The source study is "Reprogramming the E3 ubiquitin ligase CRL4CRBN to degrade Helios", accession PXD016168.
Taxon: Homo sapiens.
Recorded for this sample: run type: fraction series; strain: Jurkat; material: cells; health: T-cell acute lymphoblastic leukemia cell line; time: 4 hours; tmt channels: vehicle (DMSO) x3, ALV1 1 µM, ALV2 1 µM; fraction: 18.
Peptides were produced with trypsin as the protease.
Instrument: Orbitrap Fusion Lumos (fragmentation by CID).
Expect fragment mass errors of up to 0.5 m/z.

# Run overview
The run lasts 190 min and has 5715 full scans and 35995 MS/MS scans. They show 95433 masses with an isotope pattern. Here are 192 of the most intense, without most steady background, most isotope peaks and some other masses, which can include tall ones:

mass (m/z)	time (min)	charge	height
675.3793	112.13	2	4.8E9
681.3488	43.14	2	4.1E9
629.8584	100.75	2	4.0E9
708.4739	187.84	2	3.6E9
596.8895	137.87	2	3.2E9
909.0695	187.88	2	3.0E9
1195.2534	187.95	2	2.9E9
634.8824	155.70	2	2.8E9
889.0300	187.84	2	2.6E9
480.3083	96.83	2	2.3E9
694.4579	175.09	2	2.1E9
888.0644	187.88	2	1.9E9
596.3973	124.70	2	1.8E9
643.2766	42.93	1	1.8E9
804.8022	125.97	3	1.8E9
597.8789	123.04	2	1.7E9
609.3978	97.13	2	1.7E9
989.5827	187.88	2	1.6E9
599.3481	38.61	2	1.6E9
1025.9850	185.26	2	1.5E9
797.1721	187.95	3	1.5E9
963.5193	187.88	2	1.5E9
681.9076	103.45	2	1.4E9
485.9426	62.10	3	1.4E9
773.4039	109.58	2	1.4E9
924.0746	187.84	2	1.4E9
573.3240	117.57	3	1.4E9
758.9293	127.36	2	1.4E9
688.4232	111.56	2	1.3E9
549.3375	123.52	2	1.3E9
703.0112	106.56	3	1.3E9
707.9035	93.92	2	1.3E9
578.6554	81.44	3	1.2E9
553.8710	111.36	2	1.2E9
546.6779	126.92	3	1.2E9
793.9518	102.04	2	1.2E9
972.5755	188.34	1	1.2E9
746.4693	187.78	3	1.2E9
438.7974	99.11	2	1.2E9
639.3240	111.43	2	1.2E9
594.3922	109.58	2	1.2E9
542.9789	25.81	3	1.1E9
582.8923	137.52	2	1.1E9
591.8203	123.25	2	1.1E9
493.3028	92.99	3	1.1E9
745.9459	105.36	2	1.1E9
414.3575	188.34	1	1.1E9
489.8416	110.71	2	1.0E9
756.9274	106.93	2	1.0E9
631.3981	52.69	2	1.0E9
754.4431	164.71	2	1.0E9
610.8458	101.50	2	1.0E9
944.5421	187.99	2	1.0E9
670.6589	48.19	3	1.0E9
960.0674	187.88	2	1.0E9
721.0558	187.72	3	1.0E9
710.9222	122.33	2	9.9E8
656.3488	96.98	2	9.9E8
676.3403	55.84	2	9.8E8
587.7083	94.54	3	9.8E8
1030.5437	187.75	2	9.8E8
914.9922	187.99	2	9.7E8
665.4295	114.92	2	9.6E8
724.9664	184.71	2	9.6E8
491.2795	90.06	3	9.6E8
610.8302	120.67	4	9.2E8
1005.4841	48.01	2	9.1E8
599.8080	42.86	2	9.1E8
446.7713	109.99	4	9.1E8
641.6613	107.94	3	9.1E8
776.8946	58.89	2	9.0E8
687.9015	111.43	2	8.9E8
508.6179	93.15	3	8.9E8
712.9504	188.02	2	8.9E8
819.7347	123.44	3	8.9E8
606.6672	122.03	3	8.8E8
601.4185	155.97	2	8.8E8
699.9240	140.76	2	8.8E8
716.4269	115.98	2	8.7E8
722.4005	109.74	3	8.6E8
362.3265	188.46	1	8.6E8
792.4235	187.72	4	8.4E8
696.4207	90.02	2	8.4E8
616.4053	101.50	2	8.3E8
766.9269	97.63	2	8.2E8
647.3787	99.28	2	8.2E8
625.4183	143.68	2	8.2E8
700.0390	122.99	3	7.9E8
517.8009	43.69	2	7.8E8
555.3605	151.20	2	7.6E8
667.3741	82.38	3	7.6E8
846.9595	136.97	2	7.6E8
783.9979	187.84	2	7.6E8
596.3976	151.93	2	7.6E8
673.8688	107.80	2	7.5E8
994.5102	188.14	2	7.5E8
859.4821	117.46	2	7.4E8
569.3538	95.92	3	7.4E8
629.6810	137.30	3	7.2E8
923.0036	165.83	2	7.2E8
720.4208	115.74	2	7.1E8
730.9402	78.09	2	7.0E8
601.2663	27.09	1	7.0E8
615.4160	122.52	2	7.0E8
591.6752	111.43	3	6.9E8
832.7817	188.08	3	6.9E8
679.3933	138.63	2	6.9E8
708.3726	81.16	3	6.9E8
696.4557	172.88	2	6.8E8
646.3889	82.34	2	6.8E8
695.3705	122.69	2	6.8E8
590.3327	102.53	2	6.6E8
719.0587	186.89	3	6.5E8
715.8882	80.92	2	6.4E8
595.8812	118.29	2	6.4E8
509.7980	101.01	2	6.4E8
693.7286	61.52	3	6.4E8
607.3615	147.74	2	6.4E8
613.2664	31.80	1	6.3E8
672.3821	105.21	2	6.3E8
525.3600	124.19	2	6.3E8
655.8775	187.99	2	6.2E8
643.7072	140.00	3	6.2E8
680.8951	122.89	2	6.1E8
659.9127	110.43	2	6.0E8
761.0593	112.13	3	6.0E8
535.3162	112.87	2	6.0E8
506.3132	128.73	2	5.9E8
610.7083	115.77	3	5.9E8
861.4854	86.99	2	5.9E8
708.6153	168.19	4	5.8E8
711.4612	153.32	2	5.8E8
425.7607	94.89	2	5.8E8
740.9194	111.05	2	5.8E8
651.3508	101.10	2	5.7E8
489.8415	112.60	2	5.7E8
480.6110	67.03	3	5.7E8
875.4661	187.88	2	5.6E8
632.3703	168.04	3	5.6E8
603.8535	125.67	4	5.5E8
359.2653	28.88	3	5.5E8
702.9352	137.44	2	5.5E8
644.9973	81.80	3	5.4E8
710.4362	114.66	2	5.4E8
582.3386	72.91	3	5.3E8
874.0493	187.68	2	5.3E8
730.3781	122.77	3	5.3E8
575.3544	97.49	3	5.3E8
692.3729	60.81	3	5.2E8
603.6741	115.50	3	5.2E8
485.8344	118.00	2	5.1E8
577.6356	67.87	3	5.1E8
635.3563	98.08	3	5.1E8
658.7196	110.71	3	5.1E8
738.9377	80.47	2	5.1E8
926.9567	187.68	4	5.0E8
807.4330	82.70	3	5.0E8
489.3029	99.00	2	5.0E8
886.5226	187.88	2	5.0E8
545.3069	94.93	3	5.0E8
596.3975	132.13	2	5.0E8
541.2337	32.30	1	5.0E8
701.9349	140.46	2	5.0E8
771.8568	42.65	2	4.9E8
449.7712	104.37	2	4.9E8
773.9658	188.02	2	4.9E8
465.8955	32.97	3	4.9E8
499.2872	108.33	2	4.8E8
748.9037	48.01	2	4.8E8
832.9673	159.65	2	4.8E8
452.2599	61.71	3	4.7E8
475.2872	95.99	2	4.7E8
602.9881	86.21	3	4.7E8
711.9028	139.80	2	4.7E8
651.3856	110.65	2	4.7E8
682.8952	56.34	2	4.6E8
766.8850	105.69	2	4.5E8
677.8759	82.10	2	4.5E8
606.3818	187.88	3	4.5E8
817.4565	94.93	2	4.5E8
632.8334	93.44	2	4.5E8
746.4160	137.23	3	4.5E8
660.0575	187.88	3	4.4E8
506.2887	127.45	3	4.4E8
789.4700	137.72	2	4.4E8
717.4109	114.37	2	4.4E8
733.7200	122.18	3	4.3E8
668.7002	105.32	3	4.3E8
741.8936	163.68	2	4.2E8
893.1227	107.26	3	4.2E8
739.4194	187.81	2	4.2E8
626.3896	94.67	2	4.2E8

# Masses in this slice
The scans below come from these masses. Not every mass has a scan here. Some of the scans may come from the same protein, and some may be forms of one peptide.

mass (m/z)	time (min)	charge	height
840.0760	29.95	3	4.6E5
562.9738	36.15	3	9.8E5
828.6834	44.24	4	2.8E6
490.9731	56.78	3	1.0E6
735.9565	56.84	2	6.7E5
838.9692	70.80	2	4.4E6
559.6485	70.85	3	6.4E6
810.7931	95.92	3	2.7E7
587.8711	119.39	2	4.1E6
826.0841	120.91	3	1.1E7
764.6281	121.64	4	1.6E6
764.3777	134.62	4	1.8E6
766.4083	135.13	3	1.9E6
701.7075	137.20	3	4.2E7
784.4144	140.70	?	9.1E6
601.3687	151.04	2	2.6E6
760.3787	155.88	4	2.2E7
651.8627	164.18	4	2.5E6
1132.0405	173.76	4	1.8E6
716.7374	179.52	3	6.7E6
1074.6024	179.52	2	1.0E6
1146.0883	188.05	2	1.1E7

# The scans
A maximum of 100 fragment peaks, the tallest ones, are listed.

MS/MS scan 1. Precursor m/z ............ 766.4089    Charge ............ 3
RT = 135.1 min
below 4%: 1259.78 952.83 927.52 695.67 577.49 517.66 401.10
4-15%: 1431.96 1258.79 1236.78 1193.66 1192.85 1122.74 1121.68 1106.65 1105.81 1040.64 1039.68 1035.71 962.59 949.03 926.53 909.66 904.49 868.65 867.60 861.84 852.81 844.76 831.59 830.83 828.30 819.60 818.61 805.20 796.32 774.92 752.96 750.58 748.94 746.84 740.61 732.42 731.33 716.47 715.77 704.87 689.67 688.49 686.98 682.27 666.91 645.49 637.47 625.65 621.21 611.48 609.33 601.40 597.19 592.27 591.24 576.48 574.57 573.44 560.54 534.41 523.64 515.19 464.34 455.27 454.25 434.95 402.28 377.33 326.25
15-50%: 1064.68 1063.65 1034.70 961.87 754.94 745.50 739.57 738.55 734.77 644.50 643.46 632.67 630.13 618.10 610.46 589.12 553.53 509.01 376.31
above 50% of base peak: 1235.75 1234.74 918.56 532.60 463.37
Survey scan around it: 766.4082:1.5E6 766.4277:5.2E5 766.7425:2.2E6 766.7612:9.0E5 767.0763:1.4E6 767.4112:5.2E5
ID: [TMT6plex]-MLVASSSEAEPVEQFSK[TMT6plex] (confidence 99%)
From: Trafficking protein particle complex subunit 8 (TRAPPC8, Q9Y2L5)
Marked peaks: y1 = 376.31, y2 = 463.37, y3 = 610.46, y4 = 738.55, y5 = 867.60, y7 = 1063.65, y7 2+ = 532.60, y8 = 1192.85, y8 2+ = 597.19, y9 2+ = 632.67, b3 = 573.44, b8 = 1034.70, b9 2+ = 553.53, b10 = 1234.74, b10 2+ = 618.10, b14 2+ = 844.76, b16 2+ = 961.87, b8-H2O 2+ = 509.01, b6 or y13-H2O 2+ = 818.61, y1 iso1 = 377.33, y2 iso1 = 464.34, y3 iso1 = 611.48, y5 iso1 = 868.65, b8 iso1 = 1035.71, y8 iso1 = 1193.66

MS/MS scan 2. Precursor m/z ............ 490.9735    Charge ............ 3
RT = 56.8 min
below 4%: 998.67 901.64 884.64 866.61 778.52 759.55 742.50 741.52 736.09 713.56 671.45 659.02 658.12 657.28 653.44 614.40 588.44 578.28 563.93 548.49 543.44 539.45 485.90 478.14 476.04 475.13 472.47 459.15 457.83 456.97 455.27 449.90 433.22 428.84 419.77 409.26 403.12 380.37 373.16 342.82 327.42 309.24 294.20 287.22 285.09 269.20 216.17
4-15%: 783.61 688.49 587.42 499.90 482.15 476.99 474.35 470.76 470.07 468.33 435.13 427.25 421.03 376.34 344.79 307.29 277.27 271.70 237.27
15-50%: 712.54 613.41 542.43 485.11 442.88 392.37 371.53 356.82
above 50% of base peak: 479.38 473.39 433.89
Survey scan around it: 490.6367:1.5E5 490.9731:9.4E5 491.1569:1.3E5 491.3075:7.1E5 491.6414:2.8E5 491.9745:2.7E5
ID: [TMT6plex]-AIQAVATNPK[TMT6plex] (confidence 99%)
From: U3 small nucleolar RNA-associated protein 25 homolog (UTP25, Q68CQ4)
Marked peaks: y1 = 376.34, y2 = 473.39, y2 2+ = 237.27, y3 = 587.42, y3 2+ = 294.20, y4 = 688.49, y4 2+ = 344.79, y5 = 759.55, y5 2+ = 380.37, b3 = 542.43, b4 = 613.41, b5 = 712.54, b5 2+ = 356.82, b6 = 783.61, b6 2+ = 392.37, b7 = 884.64, b7 2+ = 442.88, b8 = 998.67, b8 2+ = 499.90, y5-NH3 = 742.50, y5-H2O 2+ = 371.53, b7-H2O = 866.61, b7-H2O 2+ = 433.89, b9-H2O 2+ = 539.45, prec-H2O 3+ = 485.11, y2 iso1 = 474.35, b3 iso1 = 543.44, y3 iso1 = 588.44, b4 iso1 = 614.40, b5 iso1 = 713.56

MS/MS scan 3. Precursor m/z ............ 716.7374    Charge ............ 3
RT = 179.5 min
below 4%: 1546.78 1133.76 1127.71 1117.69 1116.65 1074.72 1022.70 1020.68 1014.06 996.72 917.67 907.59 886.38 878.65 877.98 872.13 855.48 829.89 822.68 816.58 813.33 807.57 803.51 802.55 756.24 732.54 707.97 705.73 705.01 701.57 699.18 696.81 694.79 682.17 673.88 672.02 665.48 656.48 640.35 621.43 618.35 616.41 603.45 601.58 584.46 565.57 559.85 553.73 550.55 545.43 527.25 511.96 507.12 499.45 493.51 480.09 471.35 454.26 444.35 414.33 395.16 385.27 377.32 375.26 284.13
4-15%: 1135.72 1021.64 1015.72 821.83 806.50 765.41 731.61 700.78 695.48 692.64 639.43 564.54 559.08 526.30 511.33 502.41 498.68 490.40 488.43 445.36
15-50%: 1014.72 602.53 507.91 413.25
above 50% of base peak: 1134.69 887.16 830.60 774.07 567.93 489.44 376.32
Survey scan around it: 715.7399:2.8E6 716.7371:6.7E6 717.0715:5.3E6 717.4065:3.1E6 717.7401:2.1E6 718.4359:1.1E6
ID: [TMT6plex]-DVTFNTNLPDAEILK[TMT6plex] (confidence 99%)
From: Mitogen-activated protein kinase kinase kinase 20 (MAP3K20, Q9NYL2)
Marked peaks: y1 = 376.32, y2 = 489.44, y3 = 602.53, y4 = 731.61, y7 = 1014.72, y7 2+ = 507.91, y8 2+ = 564.54, b2 = 444.35, b3 = 545.43, b4 = 692.64, b5 = 806.50, b6 = 907.59, b7 = 1021.64, b7 2+ = 511.33, b8 = 1134.69, b8 2+ = 567.93, b12 2+ = 774.07, b13 2+ = 830.60, b14 2+ = 887.16, y2-H2O = 471.35, y7-H2O = 996.72, b7-H2O 2+ = 502.41, b8-H2O 2+ = 559.08, b13-H2O 2+ = 821.83, y1 iso1 = 377.32, y2 iso1 = 490.40, y3 iso1 = 603.45, y4 iso1 = 732.54, b5 iso1 = 807.57, y7 iso1 = 1015.72, b7 iso1 = 1022.70, b8 iso1 = 1135.72

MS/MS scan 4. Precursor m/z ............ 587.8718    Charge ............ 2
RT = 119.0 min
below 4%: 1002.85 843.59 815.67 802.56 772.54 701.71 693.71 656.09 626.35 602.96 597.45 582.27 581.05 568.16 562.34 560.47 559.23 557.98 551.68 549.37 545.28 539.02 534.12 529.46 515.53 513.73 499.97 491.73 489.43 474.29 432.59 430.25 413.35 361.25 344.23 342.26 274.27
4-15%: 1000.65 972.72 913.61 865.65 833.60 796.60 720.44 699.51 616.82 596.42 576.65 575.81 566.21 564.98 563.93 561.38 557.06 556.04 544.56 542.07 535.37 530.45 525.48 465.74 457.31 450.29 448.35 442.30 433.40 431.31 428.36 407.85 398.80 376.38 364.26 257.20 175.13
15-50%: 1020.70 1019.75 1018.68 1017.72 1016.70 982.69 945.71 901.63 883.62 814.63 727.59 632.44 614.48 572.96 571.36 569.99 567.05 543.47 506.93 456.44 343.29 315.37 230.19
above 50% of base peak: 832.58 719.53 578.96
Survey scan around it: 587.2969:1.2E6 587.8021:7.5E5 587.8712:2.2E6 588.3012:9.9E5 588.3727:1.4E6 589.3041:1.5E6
ID: [TMT6plex]-LLSAISSVR (confidence 99%)
From: Exosome RNA helicase MTR4 (MTREX, P42285)
Marked peaks: y1 = 175.13, y2 = 274.27, y3 = 361.25, y4 = 448.35, y5 = 561.38, y6 = 632.44, y7 = 719.53, y8 = 832.58, b1 = 343.29, b2 = 456.44, b3 = 543.47, b4 = 614.48, b5 = 727.59, b6 = 814.63, b7 = 901.63, b8 = 1000.65, y2-NH3 = 257.20, y4-NH3 = 431.31, b3-H2O = 525.48, b4-H2O = 596.42, b6-H2O = 796.60, b7-H2O = 883.62, b8-H2O = 982.69, a1 = 315.37, a2 = 428.36, a3 = 515.53, a8 = 972.72, prec-H2O 2+ = 578.96, b2 iso1 = 457.31, b3 iso1 = 544.56, y5 iso1 = 562.34, y7 iso1 = 720.44, b6 iso1 = 815.67, y8 iso1 = 833.60

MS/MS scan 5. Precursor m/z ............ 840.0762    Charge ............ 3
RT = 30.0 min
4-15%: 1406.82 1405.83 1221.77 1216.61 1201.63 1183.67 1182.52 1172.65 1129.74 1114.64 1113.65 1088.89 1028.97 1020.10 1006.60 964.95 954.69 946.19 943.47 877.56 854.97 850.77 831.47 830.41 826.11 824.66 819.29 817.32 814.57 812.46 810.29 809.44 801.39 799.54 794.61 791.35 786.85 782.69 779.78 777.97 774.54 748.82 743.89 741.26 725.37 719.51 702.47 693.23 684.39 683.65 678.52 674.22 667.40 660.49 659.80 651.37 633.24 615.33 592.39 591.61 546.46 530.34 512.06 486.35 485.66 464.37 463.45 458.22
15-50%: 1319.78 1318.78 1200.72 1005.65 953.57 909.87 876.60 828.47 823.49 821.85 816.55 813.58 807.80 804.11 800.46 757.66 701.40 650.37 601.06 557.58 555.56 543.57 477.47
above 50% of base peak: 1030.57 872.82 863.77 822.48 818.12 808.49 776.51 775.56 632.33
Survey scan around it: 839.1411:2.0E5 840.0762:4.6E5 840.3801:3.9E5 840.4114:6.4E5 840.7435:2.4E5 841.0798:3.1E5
ID: [TMT6plex]-LAASEDHC[Carbamidomethyl]SPSEETPSQSK[TMT6plex] (confidence 99%)
From: DNA annealing helicase and endonuclease ZRANB3 (ZRANB3, Q5FWF4)
Marked peaks: y2 = 463.45, y3 = 591.61, y4 = 678.52, y5 = 775.56, y6 = 876.60, y7 = 1005.65, y9 = 1221.77, y10 = 1318.78, y11 = 1405.83, b6 = 816.55, b7 = 953.57, b7 2+ = 477.47, b8 = 1113.65, b8 2+ = 557.58, b9 = 1200.72, b9 2+ = 601.06, b11 2+ = 693.23, b12 2+ = 757.66, b14 2+ = 872.82, y6 iso1 = 877.56, b7 iso1 = 954.69, y7 iso1 = 1006.60, b8 iso1 = 1114.64, b9 iso1 = 1201.63, y10 iso1 = 1319.78, y11 iso1 = 1406.82

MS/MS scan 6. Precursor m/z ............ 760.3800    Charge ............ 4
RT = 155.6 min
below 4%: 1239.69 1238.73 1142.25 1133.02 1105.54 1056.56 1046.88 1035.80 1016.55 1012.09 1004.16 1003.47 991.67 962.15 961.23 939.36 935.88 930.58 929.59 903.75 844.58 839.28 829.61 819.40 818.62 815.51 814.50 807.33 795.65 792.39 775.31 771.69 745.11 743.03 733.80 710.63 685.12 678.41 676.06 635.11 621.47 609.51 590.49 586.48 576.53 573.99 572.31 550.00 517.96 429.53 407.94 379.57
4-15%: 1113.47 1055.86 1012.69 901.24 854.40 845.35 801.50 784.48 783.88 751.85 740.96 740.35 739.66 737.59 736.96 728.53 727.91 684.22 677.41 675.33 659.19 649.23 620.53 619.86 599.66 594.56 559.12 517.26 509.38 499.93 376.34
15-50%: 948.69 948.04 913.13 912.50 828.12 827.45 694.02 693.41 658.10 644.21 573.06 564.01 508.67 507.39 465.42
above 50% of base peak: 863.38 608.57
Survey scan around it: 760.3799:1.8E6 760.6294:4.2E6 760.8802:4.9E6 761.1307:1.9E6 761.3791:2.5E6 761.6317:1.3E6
ID: [TMT6plex]-QTMSHDSQAVASSLQSC[Carbamidomethyl]FSHLMK[TMT6plex] (confidence 99%)
From: Mannose-6-phosphate isomerase (MPI, P34949)
Marked peaks: y1 = 376.34, y2 = 507.39, y3 = 620.53, y5 = 844.58, y6 = 991.67, y8 = 1238.73, y13 2+ = 863.38, y15 2+ = 948.04, y16 2+ = 1012.09, y17 2+ = 1055.86, y18 2+ = 1113.47, b4 = 677.41, b5 = 814.50, b6 2+ = 465.42, b7 2+ = 508.67, b8 2+ = 573.06, b9 2+ = 608.57, b10 2+ = 658.10, b11 2+ = 693.41, y9 2+ or b11-H2O 2+ = 684.22, y12 2+ or y5-NH3 = 827.45, y14 2+ or b6-NH3 = 912.50, y3 iso1 = 621.47, b4 iso1 = 678.41, b5 iso1 = 815.51, y8 iso1 = 1239.69

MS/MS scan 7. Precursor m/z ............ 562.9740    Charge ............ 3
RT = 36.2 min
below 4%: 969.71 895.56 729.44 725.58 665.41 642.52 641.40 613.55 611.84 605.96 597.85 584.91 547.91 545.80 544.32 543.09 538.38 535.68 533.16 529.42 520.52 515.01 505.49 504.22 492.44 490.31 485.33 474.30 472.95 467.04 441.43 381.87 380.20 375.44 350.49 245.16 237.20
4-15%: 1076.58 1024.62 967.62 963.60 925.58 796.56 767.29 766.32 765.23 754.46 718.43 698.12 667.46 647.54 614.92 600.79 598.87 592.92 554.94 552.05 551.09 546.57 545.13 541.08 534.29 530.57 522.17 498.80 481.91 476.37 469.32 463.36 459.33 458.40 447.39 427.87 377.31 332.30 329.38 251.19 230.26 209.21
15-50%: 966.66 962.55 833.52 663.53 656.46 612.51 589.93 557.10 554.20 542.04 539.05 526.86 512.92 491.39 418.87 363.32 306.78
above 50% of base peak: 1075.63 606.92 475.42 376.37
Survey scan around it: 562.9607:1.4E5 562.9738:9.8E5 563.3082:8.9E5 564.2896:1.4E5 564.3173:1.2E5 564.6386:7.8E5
ID: [TMT6plex]-NDSTADELHVK[TMT6plex] (confidence 99%)
From: Coiled-coil domain-containing protein R3HCC1L (R3HCC1L, Q7Z5L2)
Marked peaks: y1 = 376.37, y2 = 475.42, y3 = 612.51, y3 2+ = 306.78, y4 = 725.58, y4 2+ = 363.32, y5 2+ = 427.87, y6 = 969.71, y6 2+ = 485.33, y9 2+ = 614.92, b2 = 459.33, b2 2+ = 230.26, b5 = 718.43, b6 = 833.52, b7 = 962.55, b8 = 1075.63, b9 2+ = 606.92, b10 2+ = 656.46, y2-NH3 = 458.40, y5-H2O 2+ = 418.87, y10-H2O 2+ = 663.53, prec-H2O 3+ = 557.10, y1 iso1 = 377.31, y3 iso1 = 613.55, b7 iso1 = 963.60, b8 iso1 = 1076.58

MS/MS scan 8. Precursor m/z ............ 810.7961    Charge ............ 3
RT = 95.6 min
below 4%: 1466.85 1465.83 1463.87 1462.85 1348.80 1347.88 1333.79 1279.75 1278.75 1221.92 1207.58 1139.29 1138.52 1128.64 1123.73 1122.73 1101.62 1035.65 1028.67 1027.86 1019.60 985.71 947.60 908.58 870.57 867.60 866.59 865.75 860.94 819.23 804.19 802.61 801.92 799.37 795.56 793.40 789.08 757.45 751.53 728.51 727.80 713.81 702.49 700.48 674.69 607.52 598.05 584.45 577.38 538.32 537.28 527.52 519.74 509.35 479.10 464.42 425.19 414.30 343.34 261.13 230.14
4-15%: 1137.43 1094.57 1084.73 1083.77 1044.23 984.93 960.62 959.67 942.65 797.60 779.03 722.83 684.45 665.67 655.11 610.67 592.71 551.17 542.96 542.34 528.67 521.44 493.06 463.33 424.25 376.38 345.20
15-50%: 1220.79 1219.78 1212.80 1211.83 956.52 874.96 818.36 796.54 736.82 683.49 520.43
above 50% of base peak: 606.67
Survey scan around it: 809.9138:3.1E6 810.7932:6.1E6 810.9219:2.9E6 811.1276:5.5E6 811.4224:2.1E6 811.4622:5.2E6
ID: [TMT6plex]-DK[TMT6plex]PANVQPYYLYGSK[TMT6plex] (confidence 99%)
From: Cytoplasmic FMR1-interacting protein 2 (CYFIP2, Q96F07)
Marked peaks: y1 = 376.38, y2 = 463.33, y3 = 520.43, y4 = 683.49, y5 = 796.54, y6 = 959.67, y7 = 1122.73, y8 = 1219.78, y8 2+ = 610.67, b1 = 345.20, b2 = 702.49, b5 2+ = 493.06, b6 = 1083.77, b6 2+ = 542.34, b7 = 1211.83, b7 2+ = 606.67, b8 2+ = 655.11, b9 2+ = 736.82, b10 2+ = 818.36, b11 2+ = 874.96, b12 2+ = 956.52, b13 2+ = 984.93, y6-NH3 = 942.65, y2 iso1 = 464.42, y3 iso1 = 521.44, y4 iso1 = 684.45, y5 iso1 = 797.60, y6 iso1 = 960.62, b6 iso1 = 1084.73, b7 iso1 = 1212.80

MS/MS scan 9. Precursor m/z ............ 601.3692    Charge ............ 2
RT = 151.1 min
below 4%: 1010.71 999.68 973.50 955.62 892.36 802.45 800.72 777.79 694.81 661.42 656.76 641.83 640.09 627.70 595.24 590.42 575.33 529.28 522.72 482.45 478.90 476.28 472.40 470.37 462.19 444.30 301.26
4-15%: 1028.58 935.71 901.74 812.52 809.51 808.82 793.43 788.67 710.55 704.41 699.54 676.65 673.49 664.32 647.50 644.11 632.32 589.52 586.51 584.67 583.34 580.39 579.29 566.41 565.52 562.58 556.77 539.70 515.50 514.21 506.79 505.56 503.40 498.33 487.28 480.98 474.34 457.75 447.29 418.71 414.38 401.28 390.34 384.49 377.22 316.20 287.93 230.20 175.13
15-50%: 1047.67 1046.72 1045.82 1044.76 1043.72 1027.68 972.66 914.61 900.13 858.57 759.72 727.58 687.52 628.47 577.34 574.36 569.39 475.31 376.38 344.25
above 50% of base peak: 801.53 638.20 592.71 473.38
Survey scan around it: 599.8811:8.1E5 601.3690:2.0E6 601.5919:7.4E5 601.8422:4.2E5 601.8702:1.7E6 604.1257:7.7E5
ID: [TMT6plex]-NMVLNLLR (confidence 99%)
From: Exosome RNA helicase MTR4 (MTREX, P42285)
Marked peaks: y1 = 175.13, y3 = 401.28, y4 = 515.50, y5 = 628.47, y6 = 727.58, y7 = 858.57, b1 = 344.25, b2 = 475.31, b3 = 574.36, b4 = 687.52, b5 = 801.53, b6 = 914.61, b7 = 1027.68, y4-NH3 = 498.33, y6-NH3 = 710.55, b7-NH3 = 1010.71, a1 = 316.20, a2 = 447.29, a7 = 999.68, prec-H2O 2+ = 592.71, b2 iso1 = 476.28, b3 iso1 = 575.33, b5 iso1 = 802.45, b7 iso1 = 1028.58

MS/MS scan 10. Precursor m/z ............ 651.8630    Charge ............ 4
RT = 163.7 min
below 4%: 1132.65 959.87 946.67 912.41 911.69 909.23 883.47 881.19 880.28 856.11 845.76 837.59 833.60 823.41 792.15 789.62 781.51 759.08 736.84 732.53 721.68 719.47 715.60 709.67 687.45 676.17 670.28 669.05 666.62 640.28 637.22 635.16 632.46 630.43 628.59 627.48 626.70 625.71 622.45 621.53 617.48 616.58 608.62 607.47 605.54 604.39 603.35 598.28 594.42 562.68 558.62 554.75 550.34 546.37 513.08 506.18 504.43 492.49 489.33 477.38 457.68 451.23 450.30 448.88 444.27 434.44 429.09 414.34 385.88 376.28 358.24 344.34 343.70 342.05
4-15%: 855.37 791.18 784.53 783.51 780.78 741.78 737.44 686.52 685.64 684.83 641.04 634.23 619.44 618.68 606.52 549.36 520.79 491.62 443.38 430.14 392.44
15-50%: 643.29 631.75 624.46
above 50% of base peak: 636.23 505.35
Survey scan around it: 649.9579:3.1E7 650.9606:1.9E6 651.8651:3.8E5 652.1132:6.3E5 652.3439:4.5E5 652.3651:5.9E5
ID: [TMT6plex]-NVPM[Oxidation]TGSISHVLVQLPHVFQR (confidence 99%)
From: U3 small nucleolar RNA-associated protein 25 homolog (UTP25, Q68CQ4)
Marked peaks: y3 = 450.30, y4 = 549.36, y5 = 686.52, y6 = 783.51, y6 2+ = 392.44, b2 = 443.38, b14 2+ = 855.37, y17-H2O 3+ = 634.23, b2 iso1 = 444.27, y4 iso1 = 550.34, y6 iso1 = 784.53

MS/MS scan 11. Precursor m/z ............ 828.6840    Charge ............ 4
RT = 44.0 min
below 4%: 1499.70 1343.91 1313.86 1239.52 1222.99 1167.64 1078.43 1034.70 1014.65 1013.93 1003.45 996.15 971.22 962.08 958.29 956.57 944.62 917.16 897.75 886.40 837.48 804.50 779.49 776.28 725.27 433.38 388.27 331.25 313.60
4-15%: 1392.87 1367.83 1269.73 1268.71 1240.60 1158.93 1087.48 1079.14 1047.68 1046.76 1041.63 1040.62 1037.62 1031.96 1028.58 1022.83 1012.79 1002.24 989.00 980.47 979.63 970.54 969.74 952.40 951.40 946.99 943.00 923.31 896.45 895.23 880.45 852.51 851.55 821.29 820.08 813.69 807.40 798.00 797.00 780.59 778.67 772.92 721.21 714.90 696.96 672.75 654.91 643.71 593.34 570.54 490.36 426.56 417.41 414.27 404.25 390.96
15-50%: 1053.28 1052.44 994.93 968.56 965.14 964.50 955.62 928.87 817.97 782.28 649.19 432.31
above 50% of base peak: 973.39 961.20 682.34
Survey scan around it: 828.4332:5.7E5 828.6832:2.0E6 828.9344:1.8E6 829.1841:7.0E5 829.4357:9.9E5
ID: [TMT6plex]-TTPPPGAQC[Carbamidomethyl]EVPASPQRPSRPGALPEQTR (confidence 99%)
From: Polyadenylate-binding protein-interacting protein 1 (PAIP1, Q9H074)
Marked peaks: y3 = 404.25, y9 = 968.56, y12 2+ = 654.91, y14 2+ = 797.00, y18 2+ = 973.39, y18 3+ = 649.19, y19 2+ = 1022.83, y19 3+ = 682.34, y25 2+ = 1343.91, y25 3+ = 896.45, y26 3+ = 928.87, y27 3+ = 961.20, y28 3+ = 994.93, b1 = 331.25, b2 = 432.31, b6 = 780.59, b7 = 851.55, b8 = 979.63, b9 2+ = 570.54, b10 = 1268.71, b11 = 1367.83, b20 3+ = 782.28, b24 3+ = 895.23, b26 3+ = 970.54, b28 3+ = 1046.76, b2-H2O = 414.27, b2 iso1 = 433.38, b7 iso1 = 852.51, y9 iso1 = 969.74, b8 iso1 = 980.47, b10 iso1 = 1269.73

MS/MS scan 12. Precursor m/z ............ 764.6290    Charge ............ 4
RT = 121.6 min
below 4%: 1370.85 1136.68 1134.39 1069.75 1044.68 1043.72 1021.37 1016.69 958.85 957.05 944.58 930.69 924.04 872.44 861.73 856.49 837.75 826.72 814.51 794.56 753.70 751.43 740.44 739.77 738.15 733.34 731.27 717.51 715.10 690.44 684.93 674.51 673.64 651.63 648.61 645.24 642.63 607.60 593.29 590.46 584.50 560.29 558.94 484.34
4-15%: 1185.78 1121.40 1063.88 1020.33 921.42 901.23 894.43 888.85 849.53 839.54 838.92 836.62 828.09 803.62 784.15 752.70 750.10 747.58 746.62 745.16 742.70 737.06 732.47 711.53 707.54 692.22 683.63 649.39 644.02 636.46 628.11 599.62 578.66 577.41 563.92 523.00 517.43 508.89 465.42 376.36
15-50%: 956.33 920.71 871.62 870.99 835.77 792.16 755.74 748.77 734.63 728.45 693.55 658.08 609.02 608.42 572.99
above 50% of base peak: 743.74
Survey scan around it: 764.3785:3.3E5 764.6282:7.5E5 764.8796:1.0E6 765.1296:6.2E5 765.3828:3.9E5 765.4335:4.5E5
ID: [TMT6plex]-QTMSHDSQAVASSLQSC[Carbamidomethyl]FSHLM[Oxidation]K[TMT6plex] picked at isotope +1 (confidence 98%)
From: Mannose-6-phosphate isomerase (MPI, P34949)
Marked peaks: y1 = 376.36, y3 = 636.46, y8 2+ = 628.11, y9 2+ = 692.22, y10 2+ = 748.77, y11 2+ = 792.16, y12 2+ = 835.77, y13 2+ = 870.99, y14 2+ = 920.71, y15 2+ = 956.33, b3 = 590.46, b5 = 814.51, b6 2+ = 465.42, b7 2+ = 508.89, b8 2+ = 572.99, b9 2+ = 608.42, b10 2+ = 658.08, b11 2+ = 693.55, b12 2+ = 737.06, b8-H2O 2+ = 563.92, b14-H2O 2+ = 828.09

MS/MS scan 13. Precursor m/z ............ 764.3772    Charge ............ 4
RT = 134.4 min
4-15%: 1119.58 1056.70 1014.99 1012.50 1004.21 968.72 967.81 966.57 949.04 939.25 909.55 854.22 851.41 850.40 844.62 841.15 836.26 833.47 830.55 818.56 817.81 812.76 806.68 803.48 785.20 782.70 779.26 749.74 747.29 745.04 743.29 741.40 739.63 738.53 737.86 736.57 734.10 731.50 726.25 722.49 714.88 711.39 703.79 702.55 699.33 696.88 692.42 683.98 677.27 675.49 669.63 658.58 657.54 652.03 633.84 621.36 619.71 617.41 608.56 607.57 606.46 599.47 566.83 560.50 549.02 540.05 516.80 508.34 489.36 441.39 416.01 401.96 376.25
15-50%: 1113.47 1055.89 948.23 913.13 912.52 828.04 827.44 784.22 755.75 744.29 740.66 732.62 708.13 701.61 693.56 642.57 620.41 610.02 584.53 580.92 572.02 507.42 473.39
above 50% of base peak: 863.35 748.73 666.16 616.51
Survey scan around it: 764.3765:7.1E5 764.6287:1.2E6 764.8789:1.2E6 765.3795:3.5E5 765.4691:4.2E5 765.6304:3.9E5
Compared with scan 6, the neutral mass is about 15.99 Da heavier. The peaks in common include that scan's y1, y2, y3, y5, y13 2+, y15 2+, y17 2+ and y18 2+. Shifted by that mass, divided by the ion's charge: that scan's b4 to 693.56, b5 to 830.55, b6 2+ to 473.39, b7 2+ to 516.80, b8 2+ to 580.92.
ID: [TMT6plex]-QTM[Oxidation]SHDSQAVASSLQSC[Carbamidomethyl]FSHLMK[TMT6plex] (confidence 99%)
From: Mannose-6-phosphate isomerase (MPI, P34949)
Marked peaks: y1 = 376.25, y2 = 507.42, y3 = 620.41, y5 = 844.62, y9 2+ = 683.98, y11 2+ = 784.22, y13 2+ = 863.35, y14 2+ = 912.52, y15 2+ = 948.23, y17 2+ = 1055.89, y18 2+ = 1113.47, b3 = 606.46, b4 = 693.56, b5 = 830.55, b6 2+ = 473.39, b7 2+ = 516.80, b8 2+ = 580.92, b9 2+ = 616.51, b10 2+ = 666.16, b11 2+ = 701.61, b12 2+ = 745.04, b2-H2O = 441.39, b4-H2O or y16 3+ = 675.49, y12 2+ or y5-NH3 = 827.44, y2 iso1 = 508.34, y3 iso1 = 621.36

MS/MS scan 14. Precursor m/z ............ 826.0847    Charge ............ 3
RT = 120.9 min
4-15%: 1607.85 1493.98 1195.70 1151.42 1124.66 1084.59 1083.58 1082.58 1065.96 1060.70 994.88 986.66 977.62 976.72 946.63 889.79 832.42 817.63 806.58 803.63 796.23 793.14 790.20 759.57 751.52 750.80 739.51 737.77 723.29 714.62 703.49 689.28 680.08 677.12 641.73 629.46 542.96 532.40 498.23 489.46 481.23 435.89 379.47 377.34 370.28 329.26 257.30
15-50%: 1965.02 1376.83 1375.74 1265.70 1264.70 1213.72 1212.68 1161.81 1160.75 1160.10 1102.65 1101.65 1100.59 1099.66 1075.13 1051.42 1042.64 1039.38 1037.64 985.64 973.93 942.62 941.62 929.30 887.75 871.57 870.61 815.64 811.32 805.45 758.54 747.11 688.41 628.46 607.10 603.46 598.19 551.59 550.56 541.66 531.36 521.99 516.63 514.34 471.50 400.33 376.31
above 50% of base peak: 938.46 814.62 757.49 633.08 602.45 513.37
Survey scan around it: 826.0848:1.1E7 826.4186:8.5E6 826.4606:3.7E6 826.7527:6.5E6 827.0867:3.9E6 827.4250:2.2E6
ID: [TMT6plex]-VAMAPDGNGGLYC[Carbamidomethyl]ALEDHK[TMT6plex] (confidence 99%)
From: UDP-N-acetylhexosamine pyrophosphorylase-like protein 1 (UAP1L1, Q3KQV9)
Marked peaks: y1 = 376.31, y2 = 513.37, y2 2+ = 257.30, y3 = 628.46, y4 = 757.49, y4 2+ = 379.47, y5 = 870.61, y5 2+ = 435.89, y6 = 941.62, y6 2+ = 471.50, y7 = 1101.65, y8 = 1264.70, y8 2+ = 633.08, y11 3+ = 498.23, y12 2+ = 803.63, y14 2+ = 889.79, y17 2+ = 1039.38, b1 = 329.26, b2 = 400.33, b3 = 531.36, b4 = 602.45, b6 = 814.62, b8 = 985.64, b9 = 1042.64, b9 2+ = 521.99, b10 = 1099.66, b10 2+ = 550.56, b11 = 1212.68, b11 2+ = 607.10, b12 = 1375.74, b12 2+ = 688.41, b18 2+ = 1051.42, y4-H2O = 739.51, y4-H2O 2+ = 370.28, y7-H2O = 1083.58, b10-NH3 = 1082.58, b11-NH3 = 1195.70, y1 iso1 = 377.34, y2 iso1 = 514.34, b3 iso1 = 532.40, b4 iso1 = 603.46, y3 iso1 = 629.46, y4 iso1 = 758.54, b6 iso1 = 815.64, y6 iso1 = 942.62, b8 iso1 = 986.66, b10 iso1 = 1100.59, y7 iso1 = 1102.65, y8 iso1 = 1265.70

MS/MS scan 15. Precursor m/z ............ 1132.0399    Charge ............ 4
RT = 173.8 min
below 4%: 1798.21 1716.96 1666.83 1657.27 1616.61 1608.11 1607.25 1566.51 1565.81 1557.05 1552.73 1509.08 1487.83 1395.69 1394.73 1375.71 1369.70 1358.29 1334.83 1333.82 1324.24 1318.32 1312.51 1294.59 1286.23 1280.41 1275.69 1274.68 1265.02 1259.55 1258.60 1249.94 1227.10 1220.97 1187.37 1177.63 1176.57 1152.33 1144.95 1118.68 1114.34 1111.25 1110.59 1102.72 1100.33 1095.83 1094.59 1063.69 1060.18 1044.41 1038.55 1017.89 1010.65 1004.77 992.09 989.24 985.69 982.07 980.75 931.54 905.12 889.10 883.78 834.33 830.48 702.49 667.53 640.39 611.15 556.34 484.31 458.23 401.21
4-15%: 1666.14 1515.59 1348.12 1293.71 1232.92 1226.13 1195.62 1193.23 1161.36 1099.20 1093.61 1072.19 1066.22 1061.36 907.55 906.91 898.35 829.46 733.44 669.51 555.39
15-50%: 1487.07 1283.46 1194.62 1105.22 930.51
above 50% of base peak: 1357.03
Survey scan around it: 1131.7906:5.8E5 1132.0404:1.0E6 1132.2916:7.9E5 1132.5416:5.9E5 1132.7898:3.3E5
ID: [TMT6plex]-EITC[Carbamidomethyl]PPPPVIYN[Deamidated]GAHTGSSLEDFPYGTTVTYTC[Carbamidomethyl]NPGPER (confidence 60%); [TMT6plex]-EITC[Carbamidomethyl]PPPPVIYNGAHTGSSLEDFPYGTTVTYTC[Carbamidomethyl]NPGPER picked at isotope +1 (confidence 20%); anything else (confidence 20%)
From: Complement receptor type 2 (CR2, P20023), if the peptide is right
Marked peaks (first sequence): y3 = 401.21, y5 = 555.39, y6 = 669.51, y7 = 829.46, y8 = 930.51, y9 = 1093.61, y10 = 1194.62, y11 = 1293.71, y12 = 1394.73, b4 = 733.44, b19 2+ = 1105.22, b21 2+ = 1226.13, b22 2+ = 1283.46, b23 2+ = 1357.03, b25 2+ = 1487.07, b27 2+ = 1566.51, b29 2+ = 1666.14, b30 2+ = 1716.96, y10-H2O = 1176.57, y5 iso1 = 556.34, y8 iso1 = 931.54, y9 iso1 = 1094.59, y10 iso1 = 1195.62, y11 iso1 = 1294.59, y12 iso1 = 1395.69

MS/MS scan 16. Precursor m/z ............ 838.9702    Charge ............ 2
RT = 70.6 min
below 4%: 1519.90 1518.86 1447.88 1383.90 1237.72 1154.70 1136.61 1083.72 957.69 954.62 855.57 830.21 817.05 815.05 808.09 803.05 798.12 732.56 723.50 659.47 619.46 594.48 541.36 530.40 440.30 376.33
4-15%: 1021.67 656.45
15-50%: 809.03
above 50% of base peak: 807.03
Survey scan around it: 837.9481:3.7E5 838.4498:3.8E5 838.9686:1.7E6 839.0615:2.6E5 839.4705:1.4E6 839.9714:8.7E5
ID: [TMT6plex]-PLTDAQVEAM[Oxidation]K[TMT6plex] (confidence 99%)
From: Symplekin (SYMPK, Q92797)
Marked peaks: y1 = 376.33, y3 = 594.48, y4 = 723.50, y7 = 1021.67, b4 = 656.45, b6 = 855.57, b7 = 954.62, b8 = 1083.72, b9 = 1154.70, prec-H2O 2+ = 830.21

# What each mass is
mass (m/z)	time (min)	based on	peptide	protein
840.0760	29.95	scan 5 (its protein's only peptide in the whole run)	[TMT6plex]-LAASEDHC[Carbamidomethyl]SPSEETPSQSK[TMT6plex]	ZRANB3 (rests on one peptide)
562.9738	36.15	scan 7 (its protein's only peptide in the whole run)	[TMT6plex]-NDSTADELHVK[TMT6plex]	R3HCC1L (rests on one peptide)
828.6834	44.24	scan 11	[TMT6plex]-TTPPPGAQC[Carbamidomethyl]EVPASPQRPSRPGALPEQTR	PAIP1
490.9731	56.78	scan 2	[TMT6plex]-AIQAVATNPK[TMT6plex]	UTP25
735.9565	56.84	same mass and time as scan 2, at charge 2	[TMT6plex]-AIQAVATNPK[TMT6plex]	UTP25
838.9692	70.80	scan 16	[TMT6plex]-PLTDAQVEAM[Oxidation]K[TMT6plex]	SYMPK
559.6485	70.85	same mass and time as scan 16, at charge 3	[TMT6plex]-PLTDAQVEAM[Oxidation]K[TMT6plex]	SYMPK
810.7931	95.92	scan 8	[TMT6plex]-DK[TMT6plex]PANVQPYYLYGSK[TMT6plex]	CYFIP2
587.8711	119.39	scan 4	[TMT6plex]-LLSAISSVR	MTREX
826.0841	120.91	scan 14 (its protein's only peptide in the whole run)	[TMT6plex]-VAMAPDGNGGLYC[Carbamidomethyl]ALEDHK[TMT6plex]	UAP1L1 (rests on one peptide)
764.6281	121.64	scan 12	[TMT6plex]-QTMSHDSQAVASSLQSC[Carbamidomethyl]FSHLM[Oxidation]K[TMT6plex] picked at isotope +1	MPI
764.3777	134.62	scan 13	[TMT6plex]-QTM[Oxidation]SHDSQAVASSLQSC[Carbamidomethyl]FSHLMK[TMT6plex]	MPI
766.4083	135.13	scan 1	[TMT6plex]-MLVASSSEAEPVEQFSK[TMT6plex]	TRAPPC8
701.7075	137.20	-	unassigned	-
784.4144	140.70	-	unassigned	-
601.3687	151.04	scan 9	[TMT6plex]-NMVLNLLR	MTREX
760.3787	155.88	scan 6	[TMT6plex]-QTMSHDSQAVASSLQSC[Carbamidomethyl]FSHLMK[TMT6plex]	MPI
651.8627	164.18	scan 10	[TMT6plex]-NVPM[Oxidation]TGSISHVLVQLPHVFQR	UTP25
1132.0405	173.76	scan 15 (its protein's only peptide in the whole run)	[TMT6plex]-EITC[Carbamidomethyl]PPPPVIYN[Deamidated]GAHTGSSLEDFPYGTTVTYTC[Carbamidomethyl]NPGPER (uncertain)	CR2, if the peptide is right (rests on one peptide)
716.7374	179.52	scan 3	[TMT6plex]-DVTFNTNLPDAEILK[TMT6plex]	MAP3K20
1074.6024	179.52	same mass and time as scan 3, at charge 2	[TMT6plex]-DVTFNTNLPDAEILK[TMT6plex]	MAP3K20
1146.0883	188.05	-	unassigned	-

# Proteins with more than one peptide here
- Scans 2 and 10: 2 peptides of U3 small nucleolar RNA-associated protein 25 homolog (UTP25, Q68CQ4). These scans cover residues 202-211 and 561-581 of its 756 residues.
- Scans 4 and 9: 2 peptides of Exosome RNA helicase MTR4 (MTREX, P42285). These scans cover residues 568-575 and 735-743 of its 1042 residues.